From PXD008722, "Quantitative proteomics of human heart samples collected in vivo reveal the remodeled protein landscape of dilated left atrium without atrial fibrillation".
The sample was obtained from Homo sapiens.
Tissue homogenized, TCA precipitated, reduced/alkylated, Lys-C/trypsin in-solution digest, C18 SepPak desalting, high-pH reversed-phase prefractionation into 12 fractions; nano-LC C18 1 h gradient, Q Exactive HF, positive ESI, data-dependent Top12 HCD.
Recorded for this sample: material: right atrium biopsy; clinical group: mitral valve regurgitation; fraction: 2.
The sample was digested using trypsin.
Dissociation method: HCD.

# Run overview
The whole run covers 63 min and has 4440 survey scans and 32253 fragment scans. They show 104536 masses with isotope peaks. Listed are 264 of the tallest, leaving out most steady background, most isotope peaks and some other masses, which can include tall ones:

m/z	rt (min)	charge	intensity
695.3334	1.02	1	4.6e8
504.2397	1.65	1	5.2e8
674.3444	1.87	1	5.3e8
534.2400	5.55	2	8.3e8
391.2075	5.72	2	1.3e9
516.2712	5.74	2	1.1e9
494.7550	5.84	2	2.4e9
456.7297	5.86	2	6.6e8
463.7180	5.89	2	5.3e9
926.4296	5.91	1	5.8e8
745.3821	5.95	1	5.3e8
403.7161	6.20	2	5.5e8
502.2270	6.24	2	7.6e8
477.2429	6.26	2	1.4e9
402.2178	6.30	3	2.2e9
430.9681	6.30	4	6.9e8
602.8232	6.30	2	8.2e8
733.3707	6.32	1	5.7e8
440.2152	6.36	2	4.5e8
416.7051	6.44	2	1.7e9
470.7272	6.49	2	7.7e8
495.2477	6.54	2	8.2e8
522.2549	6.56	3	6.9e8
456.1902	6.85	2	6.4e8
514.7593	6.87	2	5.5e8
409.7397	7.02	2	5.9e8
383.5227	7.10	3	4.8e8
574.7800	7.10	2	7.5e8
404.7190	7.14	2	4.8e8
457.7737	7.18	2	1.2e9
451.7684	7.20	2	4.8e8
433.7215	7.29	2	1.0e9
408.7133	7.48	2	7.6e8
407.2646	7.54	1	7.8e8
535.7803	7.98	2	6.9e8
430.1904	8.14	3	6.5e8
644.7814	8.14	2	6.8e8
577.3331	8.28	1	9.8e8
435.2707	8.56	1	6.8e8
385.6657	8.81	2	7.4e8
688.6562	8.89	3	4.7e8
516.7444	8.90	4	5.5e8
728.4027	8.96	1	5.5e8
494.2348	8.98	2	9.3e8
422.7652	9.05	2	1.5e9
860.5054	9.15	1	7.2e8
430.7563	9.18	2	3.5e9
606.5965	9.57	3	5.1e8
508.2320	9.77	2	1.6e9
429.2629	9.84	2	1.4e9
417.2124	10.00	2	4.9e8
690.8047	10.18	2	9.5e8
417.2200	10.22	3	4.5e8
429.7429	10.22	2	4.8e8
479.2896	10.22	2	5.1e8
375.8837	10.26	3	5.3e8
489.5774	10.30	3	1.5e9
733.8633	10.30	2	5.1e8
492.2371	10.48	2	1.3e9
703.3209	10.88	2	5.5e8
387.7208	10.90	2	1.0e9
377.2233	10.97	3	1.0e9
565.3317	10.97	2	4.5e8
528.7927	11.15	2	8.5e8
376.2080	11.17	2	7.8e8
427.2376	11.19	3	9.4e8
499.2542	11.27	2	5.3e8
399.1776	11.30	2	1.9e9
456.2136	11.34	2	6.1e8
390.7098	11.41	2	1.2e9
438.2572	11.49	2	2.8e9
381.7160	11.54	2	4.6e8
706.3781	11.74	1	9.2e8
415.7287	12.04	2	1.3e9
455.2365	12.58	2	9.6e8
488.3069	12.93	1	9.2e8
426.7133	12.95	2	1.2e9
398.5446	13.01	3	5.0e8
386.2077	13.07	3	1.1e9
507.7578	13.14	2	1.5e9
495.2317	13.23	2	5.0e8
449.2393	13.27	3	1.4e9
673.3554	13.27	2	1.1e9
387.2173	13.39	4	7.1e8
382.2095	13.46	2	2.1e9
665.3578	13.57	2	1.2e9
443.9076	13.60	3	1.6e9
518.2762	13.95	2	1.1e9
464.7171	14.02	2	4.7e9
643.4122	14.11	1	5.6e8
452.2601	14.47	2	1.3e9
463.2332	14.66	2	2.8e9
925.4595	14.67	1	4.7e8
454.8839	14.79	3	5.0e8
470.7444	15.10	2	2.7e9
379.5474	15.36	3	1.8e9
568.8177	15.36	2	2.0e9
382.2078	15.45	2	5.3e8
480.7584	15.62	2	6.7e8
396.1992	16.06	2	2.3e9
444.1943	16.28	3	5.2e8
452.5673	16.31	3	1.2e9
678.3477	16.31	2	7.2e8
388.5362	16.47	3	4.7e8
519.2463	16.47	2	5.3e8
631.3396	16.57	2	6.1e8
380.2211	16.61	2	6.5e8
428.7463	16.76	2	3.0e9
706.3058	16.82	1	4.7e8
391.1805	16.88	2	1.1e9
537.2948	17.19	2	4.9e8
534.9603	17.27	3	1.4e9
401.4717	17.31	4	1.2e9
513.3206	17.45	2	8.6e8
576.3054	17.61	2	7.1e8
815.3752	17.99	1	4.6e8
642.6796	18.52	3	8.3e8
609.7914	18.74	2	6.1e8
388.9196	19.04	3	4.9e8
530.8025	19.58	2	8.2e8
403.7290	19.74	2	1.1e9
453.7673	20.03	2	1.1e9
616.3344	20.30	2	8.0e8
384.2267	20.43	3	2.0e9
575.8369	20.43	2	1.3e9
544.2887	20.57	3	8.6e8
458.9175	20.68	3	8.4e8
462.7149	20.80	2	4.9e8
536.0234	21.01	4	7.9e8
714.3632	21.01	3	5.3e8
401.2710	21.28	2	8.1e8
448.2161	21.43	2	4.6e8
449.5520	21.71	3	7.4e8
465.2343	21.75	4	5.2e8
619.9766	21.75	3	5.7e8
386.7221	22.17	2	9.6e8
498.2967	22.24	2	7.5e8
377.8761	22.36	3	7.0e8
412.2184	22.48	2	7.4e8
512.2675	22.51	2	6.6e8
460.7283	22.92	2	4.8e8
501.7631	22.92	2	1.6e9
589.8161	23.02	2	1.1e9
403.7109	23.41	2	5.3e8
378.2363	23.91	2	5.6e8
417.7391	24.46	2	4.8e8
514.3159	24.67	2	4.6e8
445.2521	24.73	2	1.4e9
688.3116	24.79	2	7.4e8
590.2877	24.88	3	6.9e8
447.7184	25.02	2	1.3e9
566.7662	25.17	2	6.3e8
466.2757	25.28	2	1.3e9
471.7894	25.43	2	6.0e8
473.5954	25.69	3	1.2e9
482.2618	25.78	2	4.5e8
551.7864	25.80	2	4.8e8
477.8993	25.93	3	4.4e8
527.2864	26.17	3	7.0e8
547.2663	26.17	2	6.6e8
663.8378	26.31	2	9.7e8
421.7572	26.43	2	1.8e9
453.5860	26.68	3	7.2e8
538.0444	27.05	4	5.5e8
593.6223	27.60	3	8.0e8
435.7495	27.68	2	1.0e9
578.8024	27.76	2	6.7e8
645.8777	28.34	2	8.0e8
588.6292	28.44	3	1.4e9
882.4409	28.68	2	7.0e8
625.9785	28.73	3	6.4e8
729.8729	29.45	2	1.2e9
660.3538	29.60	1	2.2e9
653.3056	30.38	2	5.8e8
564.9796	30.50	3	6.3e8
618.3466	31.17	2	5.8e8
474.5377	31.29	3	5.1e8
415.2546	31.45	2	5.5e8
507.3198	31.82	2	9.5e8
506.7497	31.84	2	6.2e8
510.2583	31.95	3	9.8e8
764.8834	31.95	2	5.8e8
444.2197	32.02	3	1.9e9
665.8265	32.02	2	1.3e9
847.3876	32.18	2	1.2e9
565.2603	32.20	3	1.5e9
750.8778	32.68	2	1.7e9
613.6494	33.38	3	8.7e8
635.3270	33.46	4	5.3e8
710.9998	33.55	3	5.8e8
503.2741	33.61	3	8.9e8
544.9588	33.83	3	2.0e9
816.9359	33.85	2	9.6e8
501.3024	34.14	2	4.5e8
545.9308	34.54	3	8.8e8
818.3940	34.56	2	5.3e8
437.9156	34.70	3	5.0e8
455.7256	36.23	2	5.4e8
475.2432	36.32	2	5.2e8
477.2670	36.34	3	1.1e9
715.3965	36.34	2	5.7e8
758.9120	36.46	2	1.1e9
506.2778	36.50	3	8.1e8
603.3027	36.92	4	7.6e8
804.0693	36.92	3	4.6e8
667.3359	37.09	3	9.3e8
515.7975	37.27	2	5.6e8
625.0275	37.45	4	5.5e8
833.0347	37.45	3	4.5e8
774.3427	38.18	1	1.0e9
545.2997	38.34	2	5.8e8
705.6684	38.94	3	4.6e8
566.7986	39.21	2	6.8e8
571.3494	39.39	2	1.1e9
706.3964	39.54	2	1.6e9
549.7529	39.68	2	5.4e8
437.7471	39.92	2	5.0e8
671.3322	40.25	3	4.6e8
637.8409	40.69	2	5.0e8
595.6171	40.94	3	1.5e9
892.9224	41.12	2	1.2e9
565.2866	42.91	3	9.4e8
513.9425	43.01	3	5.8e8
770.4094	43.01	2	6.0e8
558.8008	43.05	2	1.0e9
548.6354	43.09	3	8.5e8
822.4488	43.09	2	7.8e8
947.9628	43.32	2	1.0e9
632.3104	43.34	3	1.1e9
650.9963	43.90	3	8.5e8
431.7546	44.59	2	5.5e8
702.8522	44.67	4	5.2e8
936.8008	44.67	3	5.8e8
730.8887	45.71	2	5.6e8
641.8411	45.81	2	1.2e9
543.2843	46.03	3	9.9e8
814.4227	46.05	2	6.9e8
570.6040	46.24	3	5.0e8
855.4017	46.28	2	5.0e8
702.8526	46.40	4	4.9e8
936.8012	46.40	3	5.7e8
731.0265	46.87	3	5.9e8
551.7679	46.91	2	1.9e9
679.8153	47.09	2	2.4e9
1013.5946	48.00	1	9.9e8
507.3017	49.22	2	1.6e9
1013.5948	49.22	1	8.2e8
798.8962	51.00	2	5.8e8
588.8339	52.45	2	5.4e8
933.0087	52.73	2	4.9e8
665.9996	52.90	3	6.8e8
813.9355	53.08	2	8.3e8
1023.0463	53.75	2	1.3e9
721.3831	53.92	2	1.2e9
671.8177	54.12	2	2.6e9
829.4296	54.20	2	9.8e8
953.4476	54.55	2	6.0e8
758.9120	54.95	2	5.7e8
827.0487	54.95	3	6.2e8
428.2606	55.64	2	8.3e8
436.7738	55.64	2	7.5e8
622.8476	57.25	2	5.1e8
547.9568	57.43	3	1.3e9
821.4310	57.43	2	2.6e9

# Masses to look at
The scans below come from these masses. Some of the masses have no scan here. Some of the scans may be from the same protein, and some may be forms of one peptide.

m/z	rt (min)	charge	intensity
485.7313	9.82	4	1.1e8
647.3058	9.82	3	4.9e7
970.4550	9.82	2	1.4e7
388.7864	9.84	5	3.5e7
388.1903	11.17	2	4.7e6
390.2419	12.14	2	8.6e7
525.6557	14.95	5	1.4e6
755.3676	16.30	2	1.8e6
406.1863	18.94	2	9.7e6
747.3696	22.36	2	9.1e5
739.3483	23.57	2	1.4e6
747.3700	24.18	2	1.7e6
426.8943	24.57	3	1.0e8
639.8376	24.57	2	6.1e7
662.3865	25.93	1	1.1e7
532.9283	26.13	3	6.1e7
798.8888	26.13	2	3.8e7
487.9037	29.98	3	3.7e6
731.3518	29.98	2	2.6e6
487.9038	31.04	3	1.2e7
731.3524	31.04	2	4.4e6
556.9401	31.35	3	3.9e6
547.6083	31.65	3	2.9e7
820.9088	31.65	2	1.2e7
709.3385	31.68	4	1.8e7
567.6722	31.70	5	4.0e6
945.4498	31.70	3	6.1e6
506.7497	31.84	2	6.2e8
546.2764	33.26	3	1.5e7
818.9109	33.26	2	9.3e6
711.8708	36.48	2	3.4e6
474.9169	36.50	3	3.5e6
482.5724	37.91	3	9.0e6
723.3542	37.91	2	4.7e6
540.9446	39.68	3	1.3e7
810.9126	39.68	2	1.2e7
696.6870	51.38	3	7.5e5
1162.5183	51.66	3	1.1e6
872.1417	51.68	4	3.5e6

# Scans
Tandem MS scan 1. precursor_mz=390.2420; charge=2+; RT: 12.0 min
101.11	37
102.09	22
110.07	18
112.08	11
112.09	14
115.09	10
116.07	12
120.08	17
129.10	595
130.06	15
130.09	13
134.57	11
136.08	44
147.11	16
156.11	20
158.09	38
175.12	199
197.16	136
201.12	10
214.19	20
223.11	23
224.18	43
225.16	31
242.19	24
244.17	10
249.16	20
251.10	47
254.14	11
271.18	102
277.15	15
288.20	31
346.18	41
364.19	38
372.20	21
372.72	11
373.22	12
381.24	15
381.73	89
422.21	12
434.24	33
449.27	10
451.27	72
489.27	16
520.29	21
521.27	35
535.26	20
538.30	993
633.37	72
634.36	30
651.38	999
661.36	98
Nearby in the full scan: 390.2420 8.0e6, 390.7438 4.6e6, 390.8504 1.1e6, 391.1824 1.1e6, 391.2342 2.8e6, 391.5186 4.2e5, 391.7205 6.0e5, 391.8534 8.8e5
Assignments: no assignments
Assignment: not identified

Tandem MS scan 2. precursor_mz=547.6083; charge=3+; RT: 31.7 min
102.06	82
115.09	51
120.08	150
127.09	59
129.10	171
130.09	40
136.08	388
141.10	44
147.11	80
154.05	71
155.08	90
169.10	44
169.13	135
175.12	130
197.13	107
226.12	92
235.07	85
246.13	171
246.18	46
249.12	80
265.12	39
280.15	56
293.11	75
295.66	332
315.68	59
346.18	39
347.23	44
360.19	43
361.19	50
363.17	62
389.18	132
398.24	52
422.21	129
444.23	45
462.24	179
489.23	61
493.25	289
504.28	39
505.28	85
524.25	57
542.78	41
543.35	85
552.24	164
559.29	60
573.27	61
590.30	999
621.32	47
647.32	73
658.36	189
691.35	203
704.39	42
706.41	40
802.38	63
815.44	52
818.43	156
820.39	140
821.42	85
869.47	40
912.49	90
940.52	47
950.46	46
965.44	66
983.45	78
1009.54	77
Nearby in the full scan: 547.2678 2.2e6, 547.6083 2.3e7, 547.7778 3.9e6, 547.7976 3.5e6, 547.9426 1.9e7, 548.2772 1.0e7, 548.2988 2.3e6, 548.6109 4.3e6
Assignments: y1 at 175.12; y3 at 422.21; y4 at 493.25; y5 at 590.30; y5^2 at 295.66; y6 at 691.35; y6^2 at 346.18; y7 at 820.39; y8 at 983.45; b2 at 235.07; b3 at 363.17; b4 at 462.24; b5 at 559.29; b5^2 at 280.15; b6 at 658.36; b7 at 821.42; b8 at 950.46; y5-NH3 at 573.27; y7-H2O at 802.38; y8-H2O at 965.44; b4-CH4SO at 398.24; b4-H2O at 444.23; int PA-CO at 141.10; int PA at 169.10; int VP-CO at 169.13; int VP at 197.13; int PAG at 226.12; int YE-CO at 265.12; int YE at 293.11; int PVY at 360.19; int PVYE at 489.23; imm E at 102.06; imm Y at 136.08
Assignment: SM[Oxidation]KVPVYETPAGW[Trp->Kynurenin]R (fairly high)
Source protein: Phosphoglucomutase-like protein 5 (PGM5, Q15124)

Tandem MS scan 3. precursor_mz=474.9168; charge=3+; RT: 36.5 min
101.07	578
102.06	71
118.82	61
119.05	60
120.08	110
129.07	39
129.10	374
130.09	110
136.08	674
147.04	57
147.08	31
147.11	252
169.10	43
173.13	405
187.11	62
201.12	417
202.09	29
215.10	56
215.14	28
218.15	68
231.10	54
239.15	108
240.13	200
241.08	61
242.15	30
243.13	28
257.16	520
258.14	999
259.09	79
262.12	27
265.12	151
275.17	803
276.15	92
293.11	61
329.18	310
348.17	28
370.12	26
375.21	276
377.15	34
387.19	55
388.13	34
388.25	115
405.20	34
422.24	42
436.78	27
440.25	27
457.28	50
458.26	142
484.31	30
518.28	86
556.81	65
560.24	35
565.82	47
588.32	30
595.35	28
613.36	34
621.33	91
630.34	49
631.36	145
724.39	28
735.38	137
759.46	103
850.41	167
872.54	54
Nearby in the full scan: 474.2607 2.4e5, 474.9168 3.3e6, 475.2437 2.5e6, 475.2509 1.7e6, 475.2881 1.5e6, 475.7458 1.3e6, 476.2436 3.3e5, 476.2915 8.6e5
Assignments: y1 at 147.11; y2 at 276.15; y3 at 405.20; y4 at 518.28; y5 at 631.36; y6 at 759.46; y7 at 872.54; y7^2 at 436.78; y9^2 at 565.82; y10^2 at 630.34; b2 at 293.11; y1-H2O at 129.10; y1-NH3 at 130.09; y2-H2O at 258.14; y3-H2O at 387.19; y5-H2O at 613.36; y9-H2O^2 at 556.81; y10-H2O^2 at 621.33; a2 at 265.12; int EEE-H2O at 370.12; int EEE at 388.13; int EIKL at 484.31; imm E at 102.06; imm Y at 136.08
Assignment: YEEEIKLLEEK (high)
Source protein: Tropomyosin beta chain (TPM2, P07951)
Likely also present: VDFNVPMK/2 at m/z 475.24, with b2 at 215.10; y3 at 375.21; y5 at 588.32; y6 at 735.38; y7 at 850.41

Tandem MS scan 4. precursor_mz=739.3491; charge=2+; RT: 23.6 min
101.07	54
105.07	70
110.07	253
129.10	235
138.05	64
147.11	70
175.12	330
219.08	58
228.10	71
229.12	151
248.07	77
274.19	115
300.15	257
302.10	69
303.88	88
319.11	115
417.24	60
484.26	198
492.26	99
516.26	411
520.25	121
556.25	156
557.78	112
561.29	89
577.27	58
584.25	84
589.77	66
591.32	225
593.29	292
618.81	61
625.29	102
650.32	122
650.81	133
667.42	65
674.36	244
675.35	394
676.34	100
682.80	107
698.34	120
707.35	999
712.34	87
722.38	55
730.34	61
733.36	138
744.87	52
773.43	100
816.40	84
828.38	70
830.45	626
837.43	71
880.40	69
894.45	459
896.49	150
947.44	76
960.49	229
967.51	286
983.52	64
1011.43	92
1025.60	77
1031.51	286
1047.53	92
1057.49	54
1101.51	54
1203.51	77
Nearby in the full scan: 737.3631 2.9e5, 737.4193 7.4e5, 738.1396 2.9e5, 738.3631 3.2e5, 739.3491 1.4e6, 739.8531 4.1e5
Assignments: y1 at 175.12; y2 at 274.19; y5 at 591.32; y7 at 837.43; y8 at 894.45; y9 at 1031.51; y9^2 at 516.26; y10^2 at 589.77; y11^2 at 625.29; y12^2 at 682.80; b2 at 229.12; b3 at 300.15; b5 at 584.25; y6-CH4SO at 674.36; y7-CH4SO at 773.43; y8-CH4SO at 830.45; y9-CH4SO at 967.51; y9-CH4SO^2 at 484.26; y10-CH4SO^2 at 557.78; y11-CH4SO^2 at 593.29; y12-CH4SO^2 at 650.81; b5-CH4SO at 520.25; b6-CH4SO at 577.27; b7-CH4SO at 676.34; b9-CH4SO at 880.40; a5 at 556.25; parent-CH4SO^2 at 707.35; parent-H2O^2 at 730.34; imm H at 110.07
Assignment: IDAM[Oxidation]HGVM[Oxidation]GPYVR (high)
Source protein: Phosphoglucomutase-like protein 5 (PGM5, Q15124)

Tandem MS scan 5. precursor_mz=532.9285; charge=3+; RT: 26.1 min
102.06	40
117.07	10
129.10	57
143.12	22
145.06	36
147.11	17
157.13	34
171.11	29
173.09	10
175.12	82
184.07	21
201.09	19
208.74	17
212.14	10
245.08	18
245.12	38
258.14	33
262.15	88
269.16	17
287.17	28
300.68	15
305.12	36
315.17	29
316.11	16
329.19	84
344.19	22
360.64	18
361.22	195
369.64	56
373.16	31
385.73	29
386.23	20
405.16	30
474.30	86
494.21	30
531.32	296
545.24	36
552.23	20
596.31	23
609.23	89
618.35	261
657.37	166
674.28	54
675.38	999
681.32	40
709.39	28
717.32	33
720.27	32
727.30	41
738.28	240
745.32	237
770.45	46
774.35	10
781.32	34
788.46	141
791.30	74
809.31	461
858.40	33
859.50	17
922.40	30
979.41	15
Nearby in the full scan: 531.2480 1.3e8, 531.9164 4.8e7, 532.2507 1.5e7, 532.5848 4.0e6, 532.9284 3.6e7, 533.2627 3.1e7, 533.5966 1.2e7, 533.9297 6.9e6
Assignments: y1 at 175.12; y2 at 262.15; y3 at 361.22; y4 at 474.30; y5 at 531.32; y6 at 618.35; y7 at 675.38; y8 at 788.46; y9 at 859.50; b4 at 494.21; b5 at 609.23; b5^2 at 305.12; b6 at 738.28; b6^2 at 369.64; b7 at 809.31; b7^2 at 405.16; b8 at 922.40; b9 at 979.41; y2-NH3 at 245.12; y3-NH3 at 344.19; y6-H2O^2 at 300.68; y7-H2O at 657.37; y7-H2O^2 at 329.19; y8-H2O at 770.45; y8-H2O^2 at 385.73; b2-CH4SO at 212.14; b5-CH4SO at 545.24; b6-CH4SO at 674.28; b6-H2O at 720.27; b6-H2O^2 at 360.64; b7-CH4SO at 745.32; b7-H2O at 791.30; b8-CH4SO at 858.40; a7 at 781.32; int GS-CO at 117.07; int LG-CO at 143.12; int GS at 145.06; int LG at 171.11; int EA-CO at 173.09; int EA at 201.09; int DE at 245.08; int LGS at 258.14; int LGSG at 315.17; int ADE at 316.11; imm E at 102.06
Assignment: KM[Oxidation]M[Oxidation]ADEALGSGLVSR (high)
Source protein: Delta(3,5)-Delta(2,4)-dienoyl-CoA isomerase, mitochondrial (ECH1, Q13011)

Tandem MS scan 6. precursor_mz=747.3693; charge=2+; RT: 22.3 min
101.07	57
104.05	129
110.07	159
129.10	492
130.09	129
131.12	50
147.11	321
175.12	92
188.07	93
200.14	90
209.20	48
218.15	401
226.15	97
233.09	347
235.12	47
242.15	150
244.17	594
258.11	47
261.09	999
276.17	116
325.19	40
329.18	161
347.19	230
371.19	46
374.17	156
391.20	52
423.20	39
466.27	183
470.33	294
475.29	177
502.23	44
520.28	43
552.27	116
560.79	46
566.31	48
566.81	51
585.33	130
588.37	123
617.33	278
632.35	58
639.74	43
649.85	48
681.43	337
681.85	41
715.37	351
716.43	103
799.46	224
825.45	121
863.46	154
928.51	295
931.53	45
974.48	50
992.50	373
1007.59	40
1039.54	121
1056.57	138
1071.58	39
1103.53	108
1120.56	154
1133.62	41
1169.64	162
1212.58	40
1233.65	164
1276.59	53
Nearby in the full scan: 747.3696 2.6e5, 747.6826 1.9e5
Assignments: y1 at 147.11; y2 at 218.15; y3 at 347.19; y4 at 475.29; y5 at 588.37; y6 at 716.43; y7 at 863.46; y8 at 992.50; y9 at 1120.56; y9^2 at 560.79; y10 at 1233.65; y10^2 at 617.33; y11^2 at 681.85; b2 at 261.09; b3 at 374.17; b4 at 502.23; b10 at 1276.59; y1-H2O at 129.10; y1-NH3 at 130.09; y2-H2O at 200.14; y3-H2O at 329.18; y7-CH4SO at 799.46; y8-CH4SO at 928.51; y9-CH4SO at 1056.57; y9-NH3 at 1103.53; y9-NH3^2 at 552.27; y10-CH4SO at 1169.64; y10-CH4SO^2 at 585.33; y11-CH4SO^2 at 649.85; b10-CH4SO at 1212.58; a2 at 233.09; parent-CH4SO^2 at 715.37; int LQ at 242.15; int QE at 258.11; int ELQ at 371.19; imm Q at 101.07; imm M at 104.05
Assignment: MELQEM[Oxidation]QLKEAK (low); alternatively MEIQEM[Oxidation]QLKEAK (low)
The sequence fits with Ile and with Leu.
Source protein: Tropomyosin beta chain (TPM2, P07951) (or a close relative)

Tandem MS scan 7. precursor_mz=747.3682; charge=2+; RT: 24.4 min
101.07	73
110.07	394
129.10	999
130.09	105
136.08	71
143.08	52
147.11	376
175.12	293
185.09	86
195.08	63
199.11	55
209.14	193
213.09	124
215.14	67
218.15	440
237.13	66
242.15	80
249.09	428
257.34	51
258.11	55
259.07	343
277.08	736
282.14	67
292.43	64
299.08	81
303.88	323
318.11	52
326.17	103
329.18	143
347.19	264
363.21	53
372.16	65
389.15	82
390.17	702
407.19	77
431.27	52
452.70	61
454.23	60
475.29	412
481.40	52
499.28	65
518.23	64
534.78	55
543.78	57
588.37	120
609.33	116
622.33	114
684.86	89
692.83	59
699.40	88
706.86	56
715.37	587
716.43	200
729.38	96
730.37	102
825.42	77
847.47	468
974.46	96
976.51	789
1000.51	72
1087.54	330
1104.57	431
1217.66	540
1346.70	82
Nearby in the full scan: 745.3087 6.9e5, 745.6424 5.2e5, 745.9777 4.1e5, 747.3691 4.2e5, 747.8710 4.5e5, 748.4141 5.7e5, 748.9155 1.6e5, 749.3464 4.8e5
Assignments: y1 at 147.11; y2 at 218.15; y3 at 347.19; y4 at 475.29; y5 at 588.37; y6 at 716.43; y7 at 847.47; y8 at 976.51; y9 at 1104.57; y10 at 1217.66; y10^2 at 609.33; y11 at 1346.70; b2 at 277.08; b3 at 390.17; b4 at 518.23; y1-H2O at 129.10; y1-NH3 at 130.09; y3-H2O at 329.18; y6-NH3 at 699.40; y9-NH3 at 1087.54; y9-H2O^2 at 543.78; b2-CH4SO at 213.09; b2-H2O at 259.07; b3-CH4SO at 326.17; b3-H2O at 372.16; b4-CH4SO at 454.23; a2 at 249.09; parent-CH4SO^2 at 715.37; int LQ at 242.15; int QE at 258.11; int QEM at 389.15; int QLKE at 499.28; imm Q at 101.07
Assignment: M[Oxidation]ELQEMQLKEAK (low); alternatively M[Oxidation]EIQEMQLKEAK (low)
The sequence fits with Ile and with Leu.
Source protein: Tropomyosin beta chain (TPM2, P07951) (or a close relative)

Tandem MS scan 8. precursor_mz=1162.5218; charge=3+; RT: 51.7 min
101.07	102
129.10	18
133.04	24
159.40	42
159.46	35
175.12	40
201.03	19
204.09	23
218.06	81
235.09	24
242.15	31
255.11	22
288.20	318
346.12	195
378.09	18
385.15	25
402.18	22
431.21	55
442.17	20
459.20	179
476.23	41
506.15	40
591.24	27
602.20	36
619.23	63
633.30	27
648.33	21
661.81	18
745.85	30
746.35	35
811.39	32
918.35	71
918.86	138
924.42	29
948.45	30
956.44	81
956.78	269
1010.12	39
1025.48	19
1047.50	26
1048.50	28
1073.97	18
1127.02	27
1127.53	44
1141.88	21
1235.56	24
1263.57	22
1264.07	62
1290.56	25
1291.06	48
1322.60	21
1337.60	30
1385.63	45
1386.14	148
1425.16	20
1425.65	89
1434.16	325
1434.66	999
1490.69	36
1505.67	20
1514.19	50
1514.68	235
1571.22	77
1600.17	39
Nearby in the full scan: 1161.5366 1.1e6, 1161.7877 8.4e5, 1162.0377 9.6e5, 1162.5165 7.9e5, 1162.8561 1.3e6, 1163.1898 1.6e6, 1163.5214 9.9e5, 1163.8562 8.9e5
Assignments: y1 at 175.12; y2 at 288.20; y6 at 648.33; y7 at 811.39; y8 at 948.45; y11^2 at 633.30; y12 at 1322.60; y12^2 at 661.81; y14 at 1490.69; y14^2 at 745.85; y20^2 at 1127.02; y23^2 at 1263.57; y25^2 at 1385.63; y26^2 at 1434.16; y27^2 at 1514.19; b2 at 218.06; b3 at 346.12; b4 at 459.20; b5 at 619.23; y26-H2O^2 at 1425.16; y26-NH3^2 at 1425.65; y27-NH3^2 at 1505.67; b4-NH3 at 442.17; b5-NH3 at 602.20; a4 at 431.21; a5 at 591.24; int C[Carbamidomethyl]QL at 402.18; imm Q at 101.07; imm C(cam) at 133.04; y14^2+i at 746.35; y20^2+i at 1127.53; y23^2+i at 1264.07; y26^2+i at 1434.66
Assignment: GC[Carbamidomethyl]QLC[Carbamidomethyl]PPFGSEGFREIC[Carbamidomethyl]PAGPGYHYSASDLR (high)
Source protein: Latent-transforming growth factor beta-binding protein 4 (LTBP4, Q8N2S1)

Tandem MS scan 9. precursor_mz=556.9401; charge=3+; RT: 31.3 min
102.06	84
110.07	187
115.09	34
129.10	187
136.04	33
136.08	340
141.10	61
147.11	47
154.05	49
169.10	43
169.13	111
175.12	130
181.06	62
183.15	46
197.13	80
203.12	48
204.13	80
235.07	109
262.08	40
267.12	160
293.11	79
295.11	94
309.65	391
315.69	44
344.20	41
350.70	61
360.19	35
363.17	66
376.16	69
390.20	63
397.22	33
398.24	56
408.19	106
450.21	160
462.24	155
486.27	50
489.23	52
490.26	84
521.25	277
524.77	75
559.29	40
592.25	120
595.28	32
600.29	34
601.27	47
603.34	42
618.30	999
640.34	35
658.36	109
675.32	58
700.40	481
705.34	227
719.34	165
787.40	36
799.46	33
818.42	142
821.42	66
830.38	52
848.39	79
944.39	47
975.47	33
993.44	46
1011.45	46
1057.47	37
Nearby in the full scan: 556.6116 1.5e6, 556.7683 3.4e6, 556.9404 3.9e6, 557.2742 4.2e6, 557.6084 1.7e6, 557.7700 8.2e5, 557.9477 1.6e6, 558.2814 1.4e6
Against scan 2, this peptide measures about 28.00 Da heavier. The peaks in common include scan 2's b2, b3, b4, b5, b6, b7 and y1. Moved by the same mass, divided by the ion's charge: that scan's y3 to 450.21, y4 to 521.25, y5 to 618.30, y5^2 to 309.65, y6 to 719.34.
Assignments: y1 at 175.12; y3 at 450.21; y4 at 521.25; y5 at 618.30; y5^2 at 309.65; y6 at 719.34; y7 at 848.39; y8 at 1011.45; b2 at 235.07; b3 at 363.17; b4 at 462.24; b5 at 559.29; b6 at 658.36; b7 at 821.42; y2-NH3 at 376.16; y5-NH3 at 601.27; y7-H2O at 830.38; y8-H2O at 993.44; y10-H2O^2 at 595.28; b4-CH4SO at 398.24; b6-H2O at 640.34; int PA-CO at 141.10; int PA at 169.10; int VP-CO at 169.13; int VP at 197.13; int YE at 293.11; int PVY at 360.19; int PVYE at 489.23; imm E at 102.06; imm Y at 136.08
Assignment: SM[Oxidation]KVPVYETPAGW[Dioxidation]R (fairly high)
Source protein: Phosphoglucomutase-like protein 5 (PGM5, Q15124)

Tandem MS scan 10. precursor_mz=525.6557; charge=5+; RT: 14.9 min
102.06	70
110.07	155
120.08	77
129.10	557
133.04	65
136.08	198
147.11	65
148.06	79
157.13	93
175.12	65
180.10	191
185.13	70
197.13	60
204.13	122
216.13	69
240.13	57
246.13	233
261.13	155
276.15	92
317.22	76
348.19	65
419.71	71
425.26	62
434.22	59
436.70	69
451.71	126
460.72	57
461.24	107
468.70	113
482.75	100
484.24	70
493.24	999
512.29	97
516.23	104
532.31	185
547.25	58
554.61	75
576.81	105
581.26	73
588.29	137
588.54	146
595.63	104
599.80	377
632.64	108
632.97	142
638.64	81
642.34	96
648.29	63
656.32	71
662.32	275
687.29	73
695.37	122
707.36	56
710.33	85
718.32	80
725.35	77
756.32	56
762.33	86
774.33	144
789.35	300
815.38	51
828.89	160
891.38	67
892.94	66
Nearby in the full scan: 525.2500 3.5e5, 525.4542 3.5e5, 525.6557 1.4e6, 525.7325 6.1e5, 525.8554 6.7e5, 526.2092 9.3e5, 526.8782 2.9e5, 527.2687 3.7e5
Assignments: y1 at 175.12; y8^2 at 482.75; y10^2 at 599.80; y14^3 at 554.61; a1 at 133.04; a2 at 246.13; imm H at 110.07; imm F at 120.08
Assignment: C[Carbamidomethyl]IC[Carbamidomethyl]RPGFAPTHQPHHC[Carbamidomethyl]APARPR isolated at M+1 (low)
Source protein: Latent-transforming growth factor beta-binding protein 4 (LTBP4, Q8N2S1), if the peptide is right

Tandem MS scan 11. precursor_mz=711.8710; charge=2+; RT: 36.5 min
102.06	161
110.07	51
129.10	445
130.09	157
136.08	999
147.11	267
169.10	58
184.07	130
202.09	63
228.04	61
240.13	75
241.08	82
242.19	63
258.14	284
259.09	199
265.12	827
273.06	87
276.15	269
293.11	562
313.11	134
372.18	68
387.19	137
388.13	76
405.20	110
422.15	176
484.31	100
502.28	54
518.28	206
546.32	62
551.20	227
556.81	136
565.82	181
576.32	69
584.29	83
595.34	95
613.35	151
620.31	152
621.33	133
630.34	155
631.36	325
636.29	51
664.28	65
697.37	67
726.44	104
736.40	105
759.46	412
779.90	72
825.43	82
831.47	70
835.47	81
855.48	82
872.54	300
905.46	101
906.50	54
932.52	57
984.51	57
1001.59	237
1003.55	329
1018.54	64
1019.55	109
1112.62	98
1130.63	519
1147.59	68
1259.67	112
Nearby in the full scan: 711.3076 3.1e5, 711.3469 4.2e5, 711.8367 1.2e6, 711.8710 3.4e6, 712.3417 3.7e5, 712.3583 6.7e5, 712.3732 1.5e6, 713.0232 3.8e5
Same neutral mass as scan 3, at another charge and at about the same time. The peaks in common include that scan's y2, y3, y4, y5, y6, y7, y9^2 and y10^2.
Assignments: y1 at 147.11; y2 at 276.15; y3 at 405.20; y4 at 518.28; y5 at 631.36; y6 at 759.46; y7 at 872.54; y8 at 1001.59; y9 at 1130.63; y9^2 at 565.82; y10 at 1259.67; y10^2 at 630.34; b2 at 293.11; b3 at 422.15; b4 at 551.20; b5 at 664.28; b7 at 905.46; b8 at 1018.54; b9 at 1147.59; y1-H2O at 129.10; y1-NH3 at 130.09; y2-H2O at 258.14; y3-H2O at 387.19; y5-H2O at 613.35; y9-H2O at 1112.62; y9-H2O^2 at 556.81; y10-H2O^2 at 621.33; a2 at 265.12; a5 at 636.29; int EE-H2O at 241.08; int IK at 242.19; int EE at 259.09; int EEI at 372.18; int EEE at 388.13; int EIKL at 484.31; imm E at 102.06; imm Y at 136.08
Assignment: YEEEIKLLEEK (high)
Source protein: Tropomyosin beta chain (TPM2, P07951)

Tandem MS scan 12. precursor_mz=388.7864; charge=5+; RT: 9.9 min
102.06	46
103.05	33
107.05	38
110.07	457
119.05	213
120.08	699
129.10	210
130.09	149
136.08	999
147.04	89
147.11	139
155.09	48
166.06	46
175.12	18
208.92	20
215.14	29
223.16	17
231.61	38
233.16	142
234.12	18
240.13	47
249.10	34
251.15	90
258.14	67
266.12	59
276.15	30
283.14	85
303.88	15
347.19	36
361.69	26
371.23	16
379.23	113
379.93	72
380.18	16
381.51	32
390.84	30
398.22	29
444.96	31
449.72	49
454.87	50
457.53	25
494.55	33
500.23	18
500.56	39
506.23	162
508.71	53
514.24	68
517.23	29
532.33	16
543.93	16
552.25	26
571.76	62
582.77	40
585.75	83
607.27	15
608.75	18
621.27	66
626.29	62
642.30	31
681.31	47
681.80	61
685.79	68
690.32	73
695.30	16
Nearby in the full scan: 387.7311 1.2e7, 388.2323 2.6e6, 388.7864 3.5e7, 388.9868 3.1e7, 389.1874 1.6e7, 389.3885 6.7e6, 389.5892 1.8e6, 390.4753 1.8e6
Assignments: y1 at 147.11; y2 at 276.15; y3 at 347.19; y7^2 at 449.72; y8^2 at 514.24; y9^2 at 582.77; y10^2 at 626.29; y11^2 at 690.32; y12^3 at 506.23; y13^3 at 543.93; y1-H2O at 129.10; y1-NH3 at 130.09; y2-H2O at 258.14; y11-H2O^2 at 681.31; y11-NH3^2 at 681.80; b6-NH3^2 at 380.18; a2 at 283.14; int LH-CO at 223.16; int LH at 251.15; int HQ at 266.12; int FLH at 398.22; int HEER at 552.25; imm E at 102.06; imm H at 110.07; imm F at 120.08; imm Y at 136.08
Assignment: YFLHQSHEEREHAEK (high)
Source protein: Ferritin heavy chain (FTH1, P02794)

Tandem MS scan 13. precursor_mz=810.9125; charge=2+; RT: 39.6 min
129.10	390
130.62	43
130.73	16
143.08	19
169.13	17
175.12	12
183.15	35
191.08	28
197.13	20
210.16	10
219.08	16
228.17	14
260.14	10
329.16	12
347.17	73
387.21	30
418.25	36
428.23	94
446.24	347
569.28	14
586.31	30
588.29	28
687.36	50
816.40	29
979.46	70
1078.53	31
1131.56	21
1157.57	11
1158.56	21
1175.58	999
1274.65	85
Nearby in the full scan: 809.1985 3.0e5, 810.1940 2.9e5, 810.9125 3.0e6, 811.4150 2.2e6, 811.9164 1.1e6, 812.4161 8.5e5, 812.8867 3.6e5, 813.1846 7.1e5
Assignments: y1 at 175.12; y5 at 586.31; y6 at 687.36; y7 at 816.40; y8 at 979.46; y9 at 1078.53; y10 at 1175.58; y10^2 at 588.29; y11 at 1274.65; b2 at 219.08; b3 at 347.17; b4 at 446.24; y5-NH3 at 569.28; y10-H2O at 1157.57; y10-NH3 at 1158.56; b3-H2O at 329.16; b4-H2O at 428.23; a2 at 191.08; a4 at 418.25; int VP-CO at 169.13; int VP at 197.13; int KV at 228.17; int MK at 260.14
Assignment: SMKVPVYETPAGWR (high)
Source protein: Phosphoglucomutase-like protein 5 (PGM5, Q15124)

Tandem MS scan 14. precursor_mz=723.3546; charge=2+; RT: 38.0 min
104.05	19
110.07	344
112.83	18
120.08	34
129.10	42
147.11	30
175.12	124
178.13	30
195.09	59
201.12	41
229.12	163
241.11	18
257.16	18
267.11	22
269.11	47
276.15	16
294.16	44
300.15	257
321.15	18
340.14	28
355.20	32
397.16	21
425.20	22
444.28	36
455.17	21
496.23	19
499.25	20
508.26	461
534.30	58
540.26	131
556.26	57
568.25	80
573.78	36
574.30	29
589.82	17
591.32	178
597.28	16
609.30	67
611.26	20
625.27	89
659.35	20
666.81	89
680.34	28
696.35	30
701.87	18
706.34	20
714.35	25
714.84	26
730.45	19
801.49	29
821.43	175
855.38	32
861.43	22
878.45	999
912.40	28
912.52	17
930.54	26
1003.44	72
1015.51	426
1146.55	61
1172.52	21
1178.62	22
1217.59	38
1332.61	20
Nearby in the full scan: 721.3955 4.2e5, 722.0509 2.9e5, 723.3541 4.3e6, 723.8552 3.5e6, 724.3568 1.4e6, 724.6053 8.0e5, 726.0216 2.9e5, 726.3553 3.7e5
Relative to scan 4, the neutral mass is about 31.99 Da lighter. The peaks in common include that scan's b2, b3, y1 and y5. Moved by the same mass, divided by the ion's charge: scan 4's y10^2 to 573.78, y11^2 to 609.30, y12^2 to 666.81.
Assignments: y1 at 175.12; y4 at 534.30; y5 at 591.32; y7 at 821.43; y8 at 878.45; y9 at 1015.51; y9^2 at 508.26; y10 at 1146.55; y10^2 at 573.78; y11 at 1217.59; y11^2 at 609.30; y12 at 1332.61; y12^2 at 666.81; b2 at 229.12; b3 at 300.15; b5 at 568.25; b6 at 625.27; b8 at 855.38; b9 at 912.40; b11 at 1172.52; y2-NH3 at 257.16; y5-NH3 at 574.30; y8-NH3 at 861.43; a2 at 201.12; a5 at 540.26; a6 at 597.28; parent-H2O^2 at 714.35; parent-NH3^2 at 714.84; int HG at 195.09; int MH-CO at 241.11; int MH at 269.11; int HGV at 294.16; int AMH at 340.14; int AMHG at 397.16; int MHGV at 425.20; int DAMH at 455.17; imm M at 104.05; imm H at 110.07
Assignment: IDAMHGVMGPYVR (high)
Source protein: Phosphoglucomutase-like protein 5 (PGM5, Q15124)

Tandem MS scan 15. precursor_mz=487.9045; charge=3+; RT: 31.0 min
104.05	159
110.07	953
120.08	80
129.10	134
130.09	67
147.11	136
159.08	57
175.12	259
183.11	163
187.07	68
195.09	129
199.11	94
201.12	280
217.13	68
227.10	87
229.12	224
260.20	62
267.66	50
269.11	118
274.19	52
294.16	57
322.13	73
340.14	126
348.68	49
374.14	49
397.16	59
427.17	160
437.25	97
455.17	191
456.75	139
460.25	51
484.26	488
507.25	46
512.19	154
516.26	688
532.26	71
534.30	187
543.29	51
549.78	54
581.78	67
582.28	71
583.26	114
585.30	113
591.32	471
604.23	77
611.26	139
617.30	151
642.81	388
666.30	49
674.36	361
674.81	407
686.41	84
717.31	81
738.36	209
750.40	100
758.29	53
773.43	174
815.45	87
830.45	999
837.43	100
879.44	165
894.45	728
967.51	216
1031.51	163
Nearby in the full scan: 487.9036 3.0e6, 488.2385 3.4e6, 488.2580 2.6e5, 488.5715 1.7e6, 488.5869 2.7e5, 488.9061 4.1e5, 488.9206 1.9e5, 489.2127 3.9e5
Relative to scan 4, this peptide measures about 15.99 Da lighter. Shared peaks include that scan's b2, y1, y2, y5, y7, y8, y9 and y9^2. Moved by the same mass, divided by the ion's charge: scan 4's y10^2 to 581.78, y11^2 to 617.30, y12^2 to 674.81.
Assignments: y1 at 175.12; y2 at 274.19; y3 at 437.25; y4 at 534.30; y4^2 at 267.66; y5 at 591.32; y6 at 738.36; y7 at 837.43; y8 at 894.45; y9 at 1031.51; y9^2 at 516.26; y10^2 at 581.78; y11^2 at 617.30; y12^2 at 674.81; b2 at 229.12; y6-CH4SO at 674.36; y7-CH4SO at 773.43; y8-CH4SO at 830.45; y9-CH4SO at 967.51; y9-CH4SO^2 at 484.26; y10-CH4SO^2 at 549.78; y11-CH4SO^2 at 585.30; y12-CH4SO^2 at 642.81; a2 at 201.12; int DA-CO at 159.08; int DA at 187.07; int HG at 195.09; int MH at 269.11; int HGV at 294.16; int AMH at 340.14; int AMHG at 397.16; int DAMH at 455.17; imm M at 104.05; imm H at 110.07; y10^2+i at 582.28
Assignment: IDAMHGVM[Oxidation]GPYVR (high)
Source protein: Phosphoglucomutase-like protein 5 (PGM5, Q15124)

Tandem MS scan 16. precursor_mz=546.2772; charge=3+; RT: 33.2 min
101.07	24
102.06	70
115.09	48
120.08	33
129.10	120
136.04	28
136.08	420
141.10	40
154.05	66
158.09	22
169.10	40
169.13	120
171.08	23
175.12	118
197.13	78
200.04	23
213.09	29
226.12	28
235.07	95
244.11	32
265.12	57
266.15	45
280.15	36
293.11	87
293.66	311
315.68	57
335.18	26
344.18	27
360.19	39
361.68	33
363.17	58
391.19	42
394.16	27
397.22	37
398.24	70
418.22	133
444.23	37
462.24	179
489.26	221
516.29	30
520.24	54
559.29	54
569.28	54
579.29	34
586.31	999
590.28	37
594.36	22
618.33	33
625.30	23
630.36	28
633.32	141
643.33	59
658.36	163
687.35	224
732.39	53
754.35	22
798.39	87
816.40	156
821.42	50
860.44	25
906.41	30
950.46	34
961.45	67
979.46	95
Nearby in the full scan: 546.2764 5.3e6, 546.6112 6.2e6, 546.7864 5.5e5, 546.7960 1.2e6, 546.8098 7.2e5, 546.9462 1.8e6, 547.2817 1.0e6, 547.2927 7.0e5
Against scan 2, this peptide measures about 3.99 Da lighter. The peaks in common include scan 2's b3, b4, b5, b5^2, b6, b7, b8 and y1. Shifted by that mass, divided by the ion's charge: that scan's y3 to 418.22, y4 to 489.26, y5 to 586.31, y5^2 to 293.66, y6 to 687.35.
Assignments: y1 at 175.12; y3 at 418.22; y4 at 489.26; y5 at 586.31; y5^2 at 293.66; y6 at 687.35; y6^2 at 344.18; y7 at 816.40; y8 at 979.46; b2 at 235.07; b3 at 363.17; b4 at 462.24; b5 at 559.29; b5^2 at 280.15; b6 at 658.36; b7 at 821.42; b8 at 950.46; y1-NH3 at 158.09; y5-NH3 at 569.28; y7-H2O at 798.39; y8-H2O at 961.45; y10-H2O^2 at 579.29; b2-CH4SO at 171.08; b4-CH4SO at 398.24; b4-H2O at 444.23; b6-CH4SO at 594.36; a3 at 335.18; a6 at 630.36; int PA-CO at 141.10; int PA at 169.10; int VP-CO at 169.13; int VP at 197.13; int PAG at 226.12; int GW at 244.11; int YE-CO at 265.12; int YE at 293.11; int PVY at 360.19; int YET at 394.16; int PVYET at 590.28; imm E at 102.06; imm Y at 136.08
Assignment: SM[Oxidation]KVPVYETPAGWR (high)
Source protein: Phosphoglucomutase-like protein 5 (PGM5, Q15124)

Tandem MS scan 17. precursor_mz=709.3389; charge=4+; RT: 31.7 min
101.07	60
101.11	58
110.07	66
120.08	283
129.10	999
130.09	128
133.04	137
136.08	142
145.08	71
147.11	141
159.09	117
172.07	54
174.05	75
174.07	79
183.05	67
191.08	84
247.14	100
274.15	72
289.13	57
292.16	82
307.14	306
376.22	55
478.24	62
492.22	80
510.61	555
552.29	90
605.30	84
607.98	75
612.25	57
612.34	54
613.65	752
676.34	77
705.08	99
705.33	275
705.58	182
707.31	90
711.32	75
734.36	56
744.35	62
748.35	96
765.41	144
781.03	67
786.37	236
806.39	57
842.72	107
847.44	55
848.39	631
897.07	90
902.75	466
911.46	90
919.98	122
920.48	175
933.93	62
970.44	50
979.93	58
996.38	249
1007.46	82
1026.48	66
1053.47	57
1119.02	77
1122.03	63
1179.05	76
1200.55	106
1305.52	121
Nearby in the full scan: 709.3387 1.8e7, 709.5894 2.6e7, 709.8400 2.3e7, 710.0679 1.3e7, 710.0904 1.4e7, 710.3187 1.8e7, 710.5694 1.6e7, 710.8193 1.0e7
Assignments: y1 at 147.11; y2 at 307.14; y4 at 492.22; y5 at 605.30; y13^2 at 765.41; y13^3 at 510.61; y16^2 at 919.98; y16^3 at 613.65; y19^2 at 1122.03; y19^3 at 748.35; y20^2 at 1179.05; y20^3 at 786.37; y21^3 at 848.39; y22^3 at 902.75; b2 at 292.16; b3 at 478.24; b5 at 707.31; b7 at 996.38; b10 at 1305.52; y1-H2O at 129.10; y1-NH3 at 130.09; y2-H2O at 289.13; y16-NH3^2 at 911.46; b2-H2O at 274.15; a1 at 101.11; parent-NH3^4 at 705.08; imm Q at 101.07; imm C(cam) at 133.04; imm Y at 136.08; imm W at 159.09; parent-NH3^4+i at 705.33; parent-NH3^4+2i at 705.58; y16^2+i at 920.48
Assignment: KYWNDC[Carbamidomethyl]EPPDSRRPSEIVIGQC[Carbamidomethyl]K (high)
Source protein: Histidine-rich glycoprotein (HRG, P04196)

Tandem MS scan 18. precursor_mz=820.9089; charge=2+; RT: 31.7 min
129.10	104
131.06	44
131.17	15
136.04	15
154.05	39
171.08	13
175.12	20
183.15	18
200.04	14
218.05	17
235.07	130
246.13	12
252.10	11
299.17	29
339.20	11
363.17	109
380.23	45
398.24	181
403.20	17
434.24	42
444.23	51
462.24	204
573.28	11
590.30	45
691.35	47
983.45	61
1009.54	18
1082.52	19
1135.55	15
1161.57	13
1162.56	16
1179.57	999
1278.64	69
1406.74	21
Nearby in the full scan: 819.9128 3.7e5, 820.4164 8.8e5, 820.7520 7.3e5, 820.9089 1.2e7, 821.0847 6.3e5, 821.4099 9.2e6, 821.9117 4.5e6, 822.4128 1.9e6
The same neutral mass as scan 2, at another charge and at about the same time. The peaks in common include that scan's b2, b3, b4, y1, y5, y6 and y8.
Assignments: y1 at 175.12; y5 at 590.30; y6 at 691.35; y8 at 983.45; y9 at 1082.52; y10 at 1179.57; y11 at 1278.64; y12 at 1406.74; b2 at 235.07; b3 at 363.17; b4 at 462.24; y5-NH3 at 573.28; y10-H2O at 1161.57; y10-NH3 at 1162.56; b2-CH4SO at 171.08; b3-CH4SO at 299.17; b4-CH4SO at 398.24; b4-H2O at 444.23; a4 at 434.24
Assignment: SM[Oxidation]KVPVYETPAGW[Trp->Kynurenin]R (fairly high)
Source protein: Phosphoglucomutase-like protein 5 (PGM5, Q15124)

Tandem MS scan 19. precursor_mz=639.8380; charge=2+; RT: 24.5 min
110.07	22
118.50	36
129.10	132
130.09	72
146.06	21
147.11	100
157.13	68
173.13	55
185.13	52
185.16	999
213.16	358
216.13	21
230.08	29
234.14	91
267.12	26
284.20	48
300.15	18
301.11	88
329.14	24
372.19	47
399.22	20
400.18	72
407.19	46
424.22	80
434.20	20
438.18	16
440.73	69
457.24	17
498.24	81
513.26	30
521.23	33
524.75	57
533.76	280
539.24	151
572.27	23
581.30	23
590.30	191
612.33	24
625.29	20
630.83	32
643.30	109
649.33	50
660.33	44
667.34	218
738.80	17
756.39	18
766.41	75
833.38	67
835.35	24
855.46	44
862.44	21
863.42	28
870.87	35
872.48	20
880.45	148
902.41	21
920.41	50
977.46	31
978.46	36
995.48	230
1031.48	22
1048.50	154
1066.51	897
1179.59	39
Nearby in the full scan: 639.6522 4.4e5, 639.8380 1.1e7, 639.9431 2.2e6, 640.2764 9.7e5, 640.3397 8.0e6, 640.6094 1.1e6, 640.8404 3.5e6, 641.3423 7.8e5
Assignments: y1 at 147.11; y2 at 234.14; y3 at 424.22; y4 at 539.24; y5 at 667.34; y6 at 766.41; y7 at 880.45; y7^2 at 440.73; y8 at 995.48; y8^2 at 498.24; y9 at 1066.51; y9^2 at 533.76; y10 at 1179.59; y10^2 at 590.30; b2 at 213.16; b3 at 284.20; b4 at 399.22; b5 at 513.26; b6 at 612.33; b8 at 855.46; y1-H2O at 129.10; y1-NH3 at 130.09; y2-H2O at 216.13; y3-NH3 at 407.19; y4-H2O at 521.23; y5-H2O at 649.33; y7-H2O at 862.44; y7-NH3 at 863.42; y8-H2O at 977.46; y8-NH3 at 978.46; y9-H2O at 1048.50; y9-H2O^2 at 524.75; y10-H2O^2 at 581.30; a2 at 185.16; parent-H2O^2 at 630.83; int IA-CO at 157.13; int IA at 185.13; int DN at 230.08; int IAD at 300.15; int ADN at 301.11; int DNV at 329.14; int ADNV at 400.18; int KDW[Trp->Kynurenin] at 434.20; int DNVK at 457.24
Assignment: VIADNVKDW[Trp->Kynurenin]SK (fairly high)
Source protein: Triosephosphate isomerase (TPI1, P60174)

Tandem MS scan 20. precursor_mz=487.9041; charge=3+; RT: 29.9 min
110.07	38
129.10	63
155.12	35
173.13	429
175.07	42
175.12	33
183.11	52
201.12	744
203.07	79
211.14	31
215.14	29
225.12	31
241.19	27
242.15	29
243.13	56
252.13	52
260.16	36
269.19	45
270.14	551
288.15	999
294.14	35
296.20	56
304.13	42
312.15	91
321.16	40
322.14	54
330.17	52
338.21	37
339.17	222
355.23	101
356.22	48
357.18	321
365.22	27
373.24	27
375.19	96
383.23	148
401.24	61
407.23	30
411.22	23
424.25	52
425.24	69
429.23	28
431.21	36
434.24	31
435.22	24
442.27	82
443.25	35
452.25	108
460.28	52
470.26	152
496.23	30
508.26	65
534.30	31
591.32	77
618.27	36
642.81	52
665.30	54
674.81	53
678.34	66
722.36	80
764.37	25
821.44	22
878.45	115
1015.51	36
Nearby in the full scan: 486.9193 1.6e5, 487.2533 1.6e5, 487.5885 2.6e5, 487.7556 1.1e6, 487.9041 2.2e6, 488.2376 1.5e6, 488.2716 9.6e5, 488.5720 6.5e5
The same precursor as scan 15. A modification may sit on another residue here, which would move the fragments between the two sites. Recurring here: scan 15's y1, y4, y5 and y12^2.
Assignments: y1 at 175.12; y4 at 534.30; y5 at 591.32; y6 at 722.36; y7^2 at 411.22; y8 at 878.45; y9 at 1015.51; y9^2 at 508.26; y12^2 at 674.81; y8-NH3^2 at 431.21; y12-CH4SO^2 at 642.81; a2 at 201.12; imm H at 110.07
Assignment: IDAM[Oxidation]HGVMGPYVR (high)
Source protein: Phosphoglucomutase-like protein 5 (PGM5, Q15124)

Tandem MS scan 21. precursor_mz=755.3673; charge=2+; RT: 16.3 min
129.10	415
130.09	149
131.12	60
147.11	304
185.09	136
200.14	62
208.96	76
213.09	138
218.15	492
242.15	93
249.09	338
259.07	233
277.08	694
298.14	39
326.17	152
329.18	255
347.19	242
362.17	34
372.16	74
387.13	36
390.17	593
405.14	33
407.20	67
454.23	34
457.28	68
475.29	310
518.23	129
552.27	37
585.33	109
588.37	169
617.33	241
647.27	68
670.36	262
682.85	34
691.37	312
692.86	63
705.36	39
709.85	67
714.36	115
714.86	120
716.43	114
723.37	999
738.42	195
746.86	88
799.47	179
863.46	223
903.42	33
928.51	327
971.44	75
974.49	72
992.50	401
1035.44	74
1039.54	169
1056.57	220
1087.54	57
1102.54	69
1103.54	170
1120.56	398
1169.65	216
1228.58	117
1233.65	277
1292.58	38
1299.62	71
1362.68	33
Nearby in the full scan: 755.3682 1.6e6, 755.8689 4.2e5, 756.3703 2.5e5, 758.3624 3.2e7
Assignments: y1 at 147.11; y2 at 218.15; y3 at 347.19; y4 at 475.29; y5 at 588.37; y6 at 716.43; y7 at 863.46; y8 at 992.50; y9 at 1120.56; y10 at 1233.65; y10^2 at 617.33; y11 at 1362.68; b2 at 277.08; b3 at 390.17; b4 at 518.23; b5 at 647.27; b8 at 1035.44; b10 at 1292.58; y1-H2O at 129.10; y1-NH3 at 130.09; y2-H2O at 200.14; y3-H2O at 329.18; y4-H2O at 457.28; y7-CH4SO at 799.47; y8-CH4SO at 928.51; y8-H2O at 974.49; y9-CH4SO at 1056.57; y9-H2O at 1102.54; y9-NH3 at 1103.54; y9-NH3^2 at 552.27; y10-CH4SO at 1169.65; y10-CH4SO^2 at 585.33; b2-CH4SO at 213.09; b2-H2O at 259.07; b3-CH4SO at 326.17; b3-H2O at 372.16; b4-CH4SO at 454.23; b8-CH4SO at 971.44; b10-CH4SO at 1228.58; b11-CH4SO at 1299.62; a2 at 249.09; a3 at 362.17; parent-CH4SO^2 at 723.37; parent-NH3^2 at 746.86; int LQ at 242.15; int QEM[Oxidation]-H2O at 387.13; int QEM[Oxidation] at 405.14
Assignment: M[Oxidation]ELQEM[Oxidation]QLKEAK (low); alternatively M[Oxidation]EIQEM[Oxidation]QLKEAK (low)
The sequence fits with Ile and with Leu.
Source protein: Tropomyosin beta chain (TPM2, P07951) (or a close relative)

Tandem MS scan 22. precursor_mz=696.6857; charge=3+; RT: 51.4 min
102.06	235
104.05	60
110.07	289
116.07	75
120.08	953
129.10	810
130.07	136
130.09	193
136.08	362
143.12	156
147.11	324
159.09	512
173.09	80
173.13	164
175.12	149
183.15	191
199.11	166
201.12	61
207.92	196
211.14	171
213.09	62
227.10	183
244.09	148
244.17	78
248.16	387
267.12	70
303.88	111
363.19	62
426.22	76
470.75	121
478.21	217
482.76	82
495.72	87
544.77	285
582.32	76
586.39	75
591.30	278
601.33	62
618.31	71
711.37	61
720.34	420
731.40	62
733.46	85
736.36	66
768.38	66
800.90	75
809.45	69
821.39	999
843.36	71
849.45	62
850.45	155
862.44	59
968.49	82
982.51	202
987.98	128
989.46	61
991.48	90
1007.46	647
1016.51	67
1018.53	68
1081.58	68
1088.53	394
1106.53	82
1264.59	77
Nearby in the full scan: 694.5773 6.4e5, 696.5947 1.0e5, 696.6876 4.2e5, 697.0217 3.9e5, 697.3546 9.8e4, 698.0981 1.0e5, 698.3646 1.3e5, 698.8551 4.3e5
Assignments: y1 at 147.11; y2 at 248.16; y3 at 363.19; y4 at 478.21; y5 at 591.30; y6 at 720.34; y7 at 821.39; y8 at 1007.46; y9 at 1106.53; y11 at 1264.59; y17^2 at 987.98; b2 at 211.14; b5 at 582.32; b9 at 982.51; b10 at 1081.58; y1-H2O at 129.10; y1-NH3 at 130.09; y2-NH3^2 at 116.07; y3-H2O^2 at 173.09; y8-NH3^2 at 495.72; b9-H2O^2 at 482.76; a2 at 183.15; int TV-CO at 173.13; int PE-CO at 199.11; int TV at 201.12; int PE at 227.10; int EN at 244.09; int PENKLE at 711.37; imm E at 102.06; imm W at 159.09
Assignment: LPENKLEGTVWTEIDDTK (high)
Source protein: Disheveled-associated activator of morphogenesis 1 (DAAM1, Q9Y4D1)

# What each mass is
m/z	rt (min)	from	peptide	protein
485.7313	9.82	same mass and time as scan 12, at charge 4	YFLHQSHEEREHAEK	FTH1
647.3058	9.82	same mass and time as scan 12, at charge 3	YFLHQSHEEREHAEK	FTH1
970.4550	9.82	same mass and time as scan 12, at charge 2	YFLHQSHEEREHAEK	FTH1
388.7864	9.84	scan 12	YFLHQSHEEREHAEK	FTH1
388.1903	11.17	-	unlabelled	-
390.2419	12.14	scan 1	unlabelled	-
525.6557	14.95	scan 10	C[Carbamidomethyl]IC[Carbamidomethyl]RPGFAPTHQPHHC[Carbamidomethyl]APARPR isolated at M+1 (uncertain)	LTBP4, if the peptide is right
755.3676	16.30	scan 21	M[Oxidation]ELQEM[Oxidation]QLKEAK (I or L uncertain)	TPM2 (or a close relative)
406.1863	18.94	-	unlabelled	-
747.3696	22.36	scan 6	MELQEM[Oxidation]QLKEAK (I or L uncertain)	TPM2 (or a close relative)
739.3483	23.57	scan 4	IDAM[Oxidation]HGVM[Oxidation]GPYVR	PGM5
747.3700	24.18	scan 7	M[Oxidation]ELQEMQLKEAK (I or L uncertain)	TPM2 (or a close relative)
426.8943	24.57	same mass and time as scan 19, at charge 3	VIADNVKDW[Trp->Kynurenin]SK	TPI1
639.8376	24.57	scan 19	VIADNVKDW[Trp->Kynurenin]SK	TPI1
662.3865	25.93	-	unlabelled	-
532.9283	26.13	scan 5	KM[Oxidation]M[Oxidation]ADEALGSGLVSR	ECH1
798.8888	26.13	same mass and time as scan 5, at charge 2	KM[Oxidation]M[Oxidation]ADEALGSGLVSR	ECH1
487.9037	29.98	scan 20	IDAM[Oxidation]HGVMGPYVR	PGM5
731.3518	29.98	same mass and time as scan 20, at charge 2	IDAM[Oxidation]HGVMGPYVR	PGM5
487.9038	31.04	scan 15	IDAMHGVM[Oxidation]GPYVR	PGM5
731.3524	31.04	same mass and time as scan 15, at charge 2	IDAMHGVM[Oxidation]GPYVR	PGM5
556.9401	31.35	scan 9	SM[Oxidation]KVPVYETPAGW[Dioxidation]R	PGM5
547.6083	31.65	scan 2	SM[Oxidation]KVPVYETPAGW[Trp->Kynurenin]R	PGM5
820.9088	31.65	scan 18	SM[Oxidation]KVPVYETPAGW[Trp->Kynurenin]R	PGM5
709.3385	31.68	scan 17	KYWNDC[Carbamidomethyl]EPPDSRRPSEIVIGQC[Carbamidomethyl]K	HRG
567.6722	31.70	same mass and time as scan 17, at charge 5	KYWNDC[Carbamidomethyl]EPPDSRRPSEIVIGQC[Carbamidomethyl]K	HRG
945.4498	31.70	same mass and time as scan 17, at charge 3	KYWNDC[Carbamidomethyl]EPPDSRRPSEIVIGQC[Carbamidomethyl]K	HRG
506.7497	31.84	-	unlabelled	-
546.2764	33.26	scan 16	SM[Oxidation]KVPVYETPAGWR	PGM5
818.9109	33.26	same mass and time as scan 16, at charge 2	SM[Oxidation]KVPVYETPAGWR	PGM5
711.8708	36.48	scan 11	YEEEIKLLEEK	TPM2
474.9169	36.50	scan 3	YEEEIKLLEEK	TPM2
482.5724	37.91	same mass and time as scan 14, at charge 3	IDAMHGVMGPYVR	PGM5
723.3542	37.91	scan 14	IDAMHGVMGPYVR	PGM5
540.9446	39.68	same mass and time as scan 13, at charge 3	SMKVPVYETPAGWR	PGM5
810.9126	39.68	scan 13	SMKVPVYETPAGWR	PGM5
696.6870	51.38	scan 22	LPENKLEGTVWTEIDDTK	DAAM1
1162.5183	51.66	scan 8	GC[Carbamidomethyl]QLC[Carbamidomethyl]PPFGSEGFREIC[Carbamidomethyl]PAGPGYHYSASDLR	LTBP4
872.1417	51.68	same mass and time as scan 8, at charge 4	GC[Carbamidomethyl]QLC[Carbamidomethyl]PPFGSEGFREIC[Carbamidomethyl]PAGPGYHYSASDLR	LTBP4

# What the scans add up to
- Scans 2, 4, 9, 13, 14, 15, 16, 18 and 20: 2 peptides of Phosphoglucomutase-like protein 5 (PGM5, Q15124). These scans cover residues 227-239 and 352-365 of its 567 residues.
- Scans 3, 6, 7, 11 and 21: 2 peptides of Tropomyosin beta chain (TPM2, P07951). These scans cover residues 141-152 and 221-231 of its 284 residues. 1 of the peptides could also come from a close relative.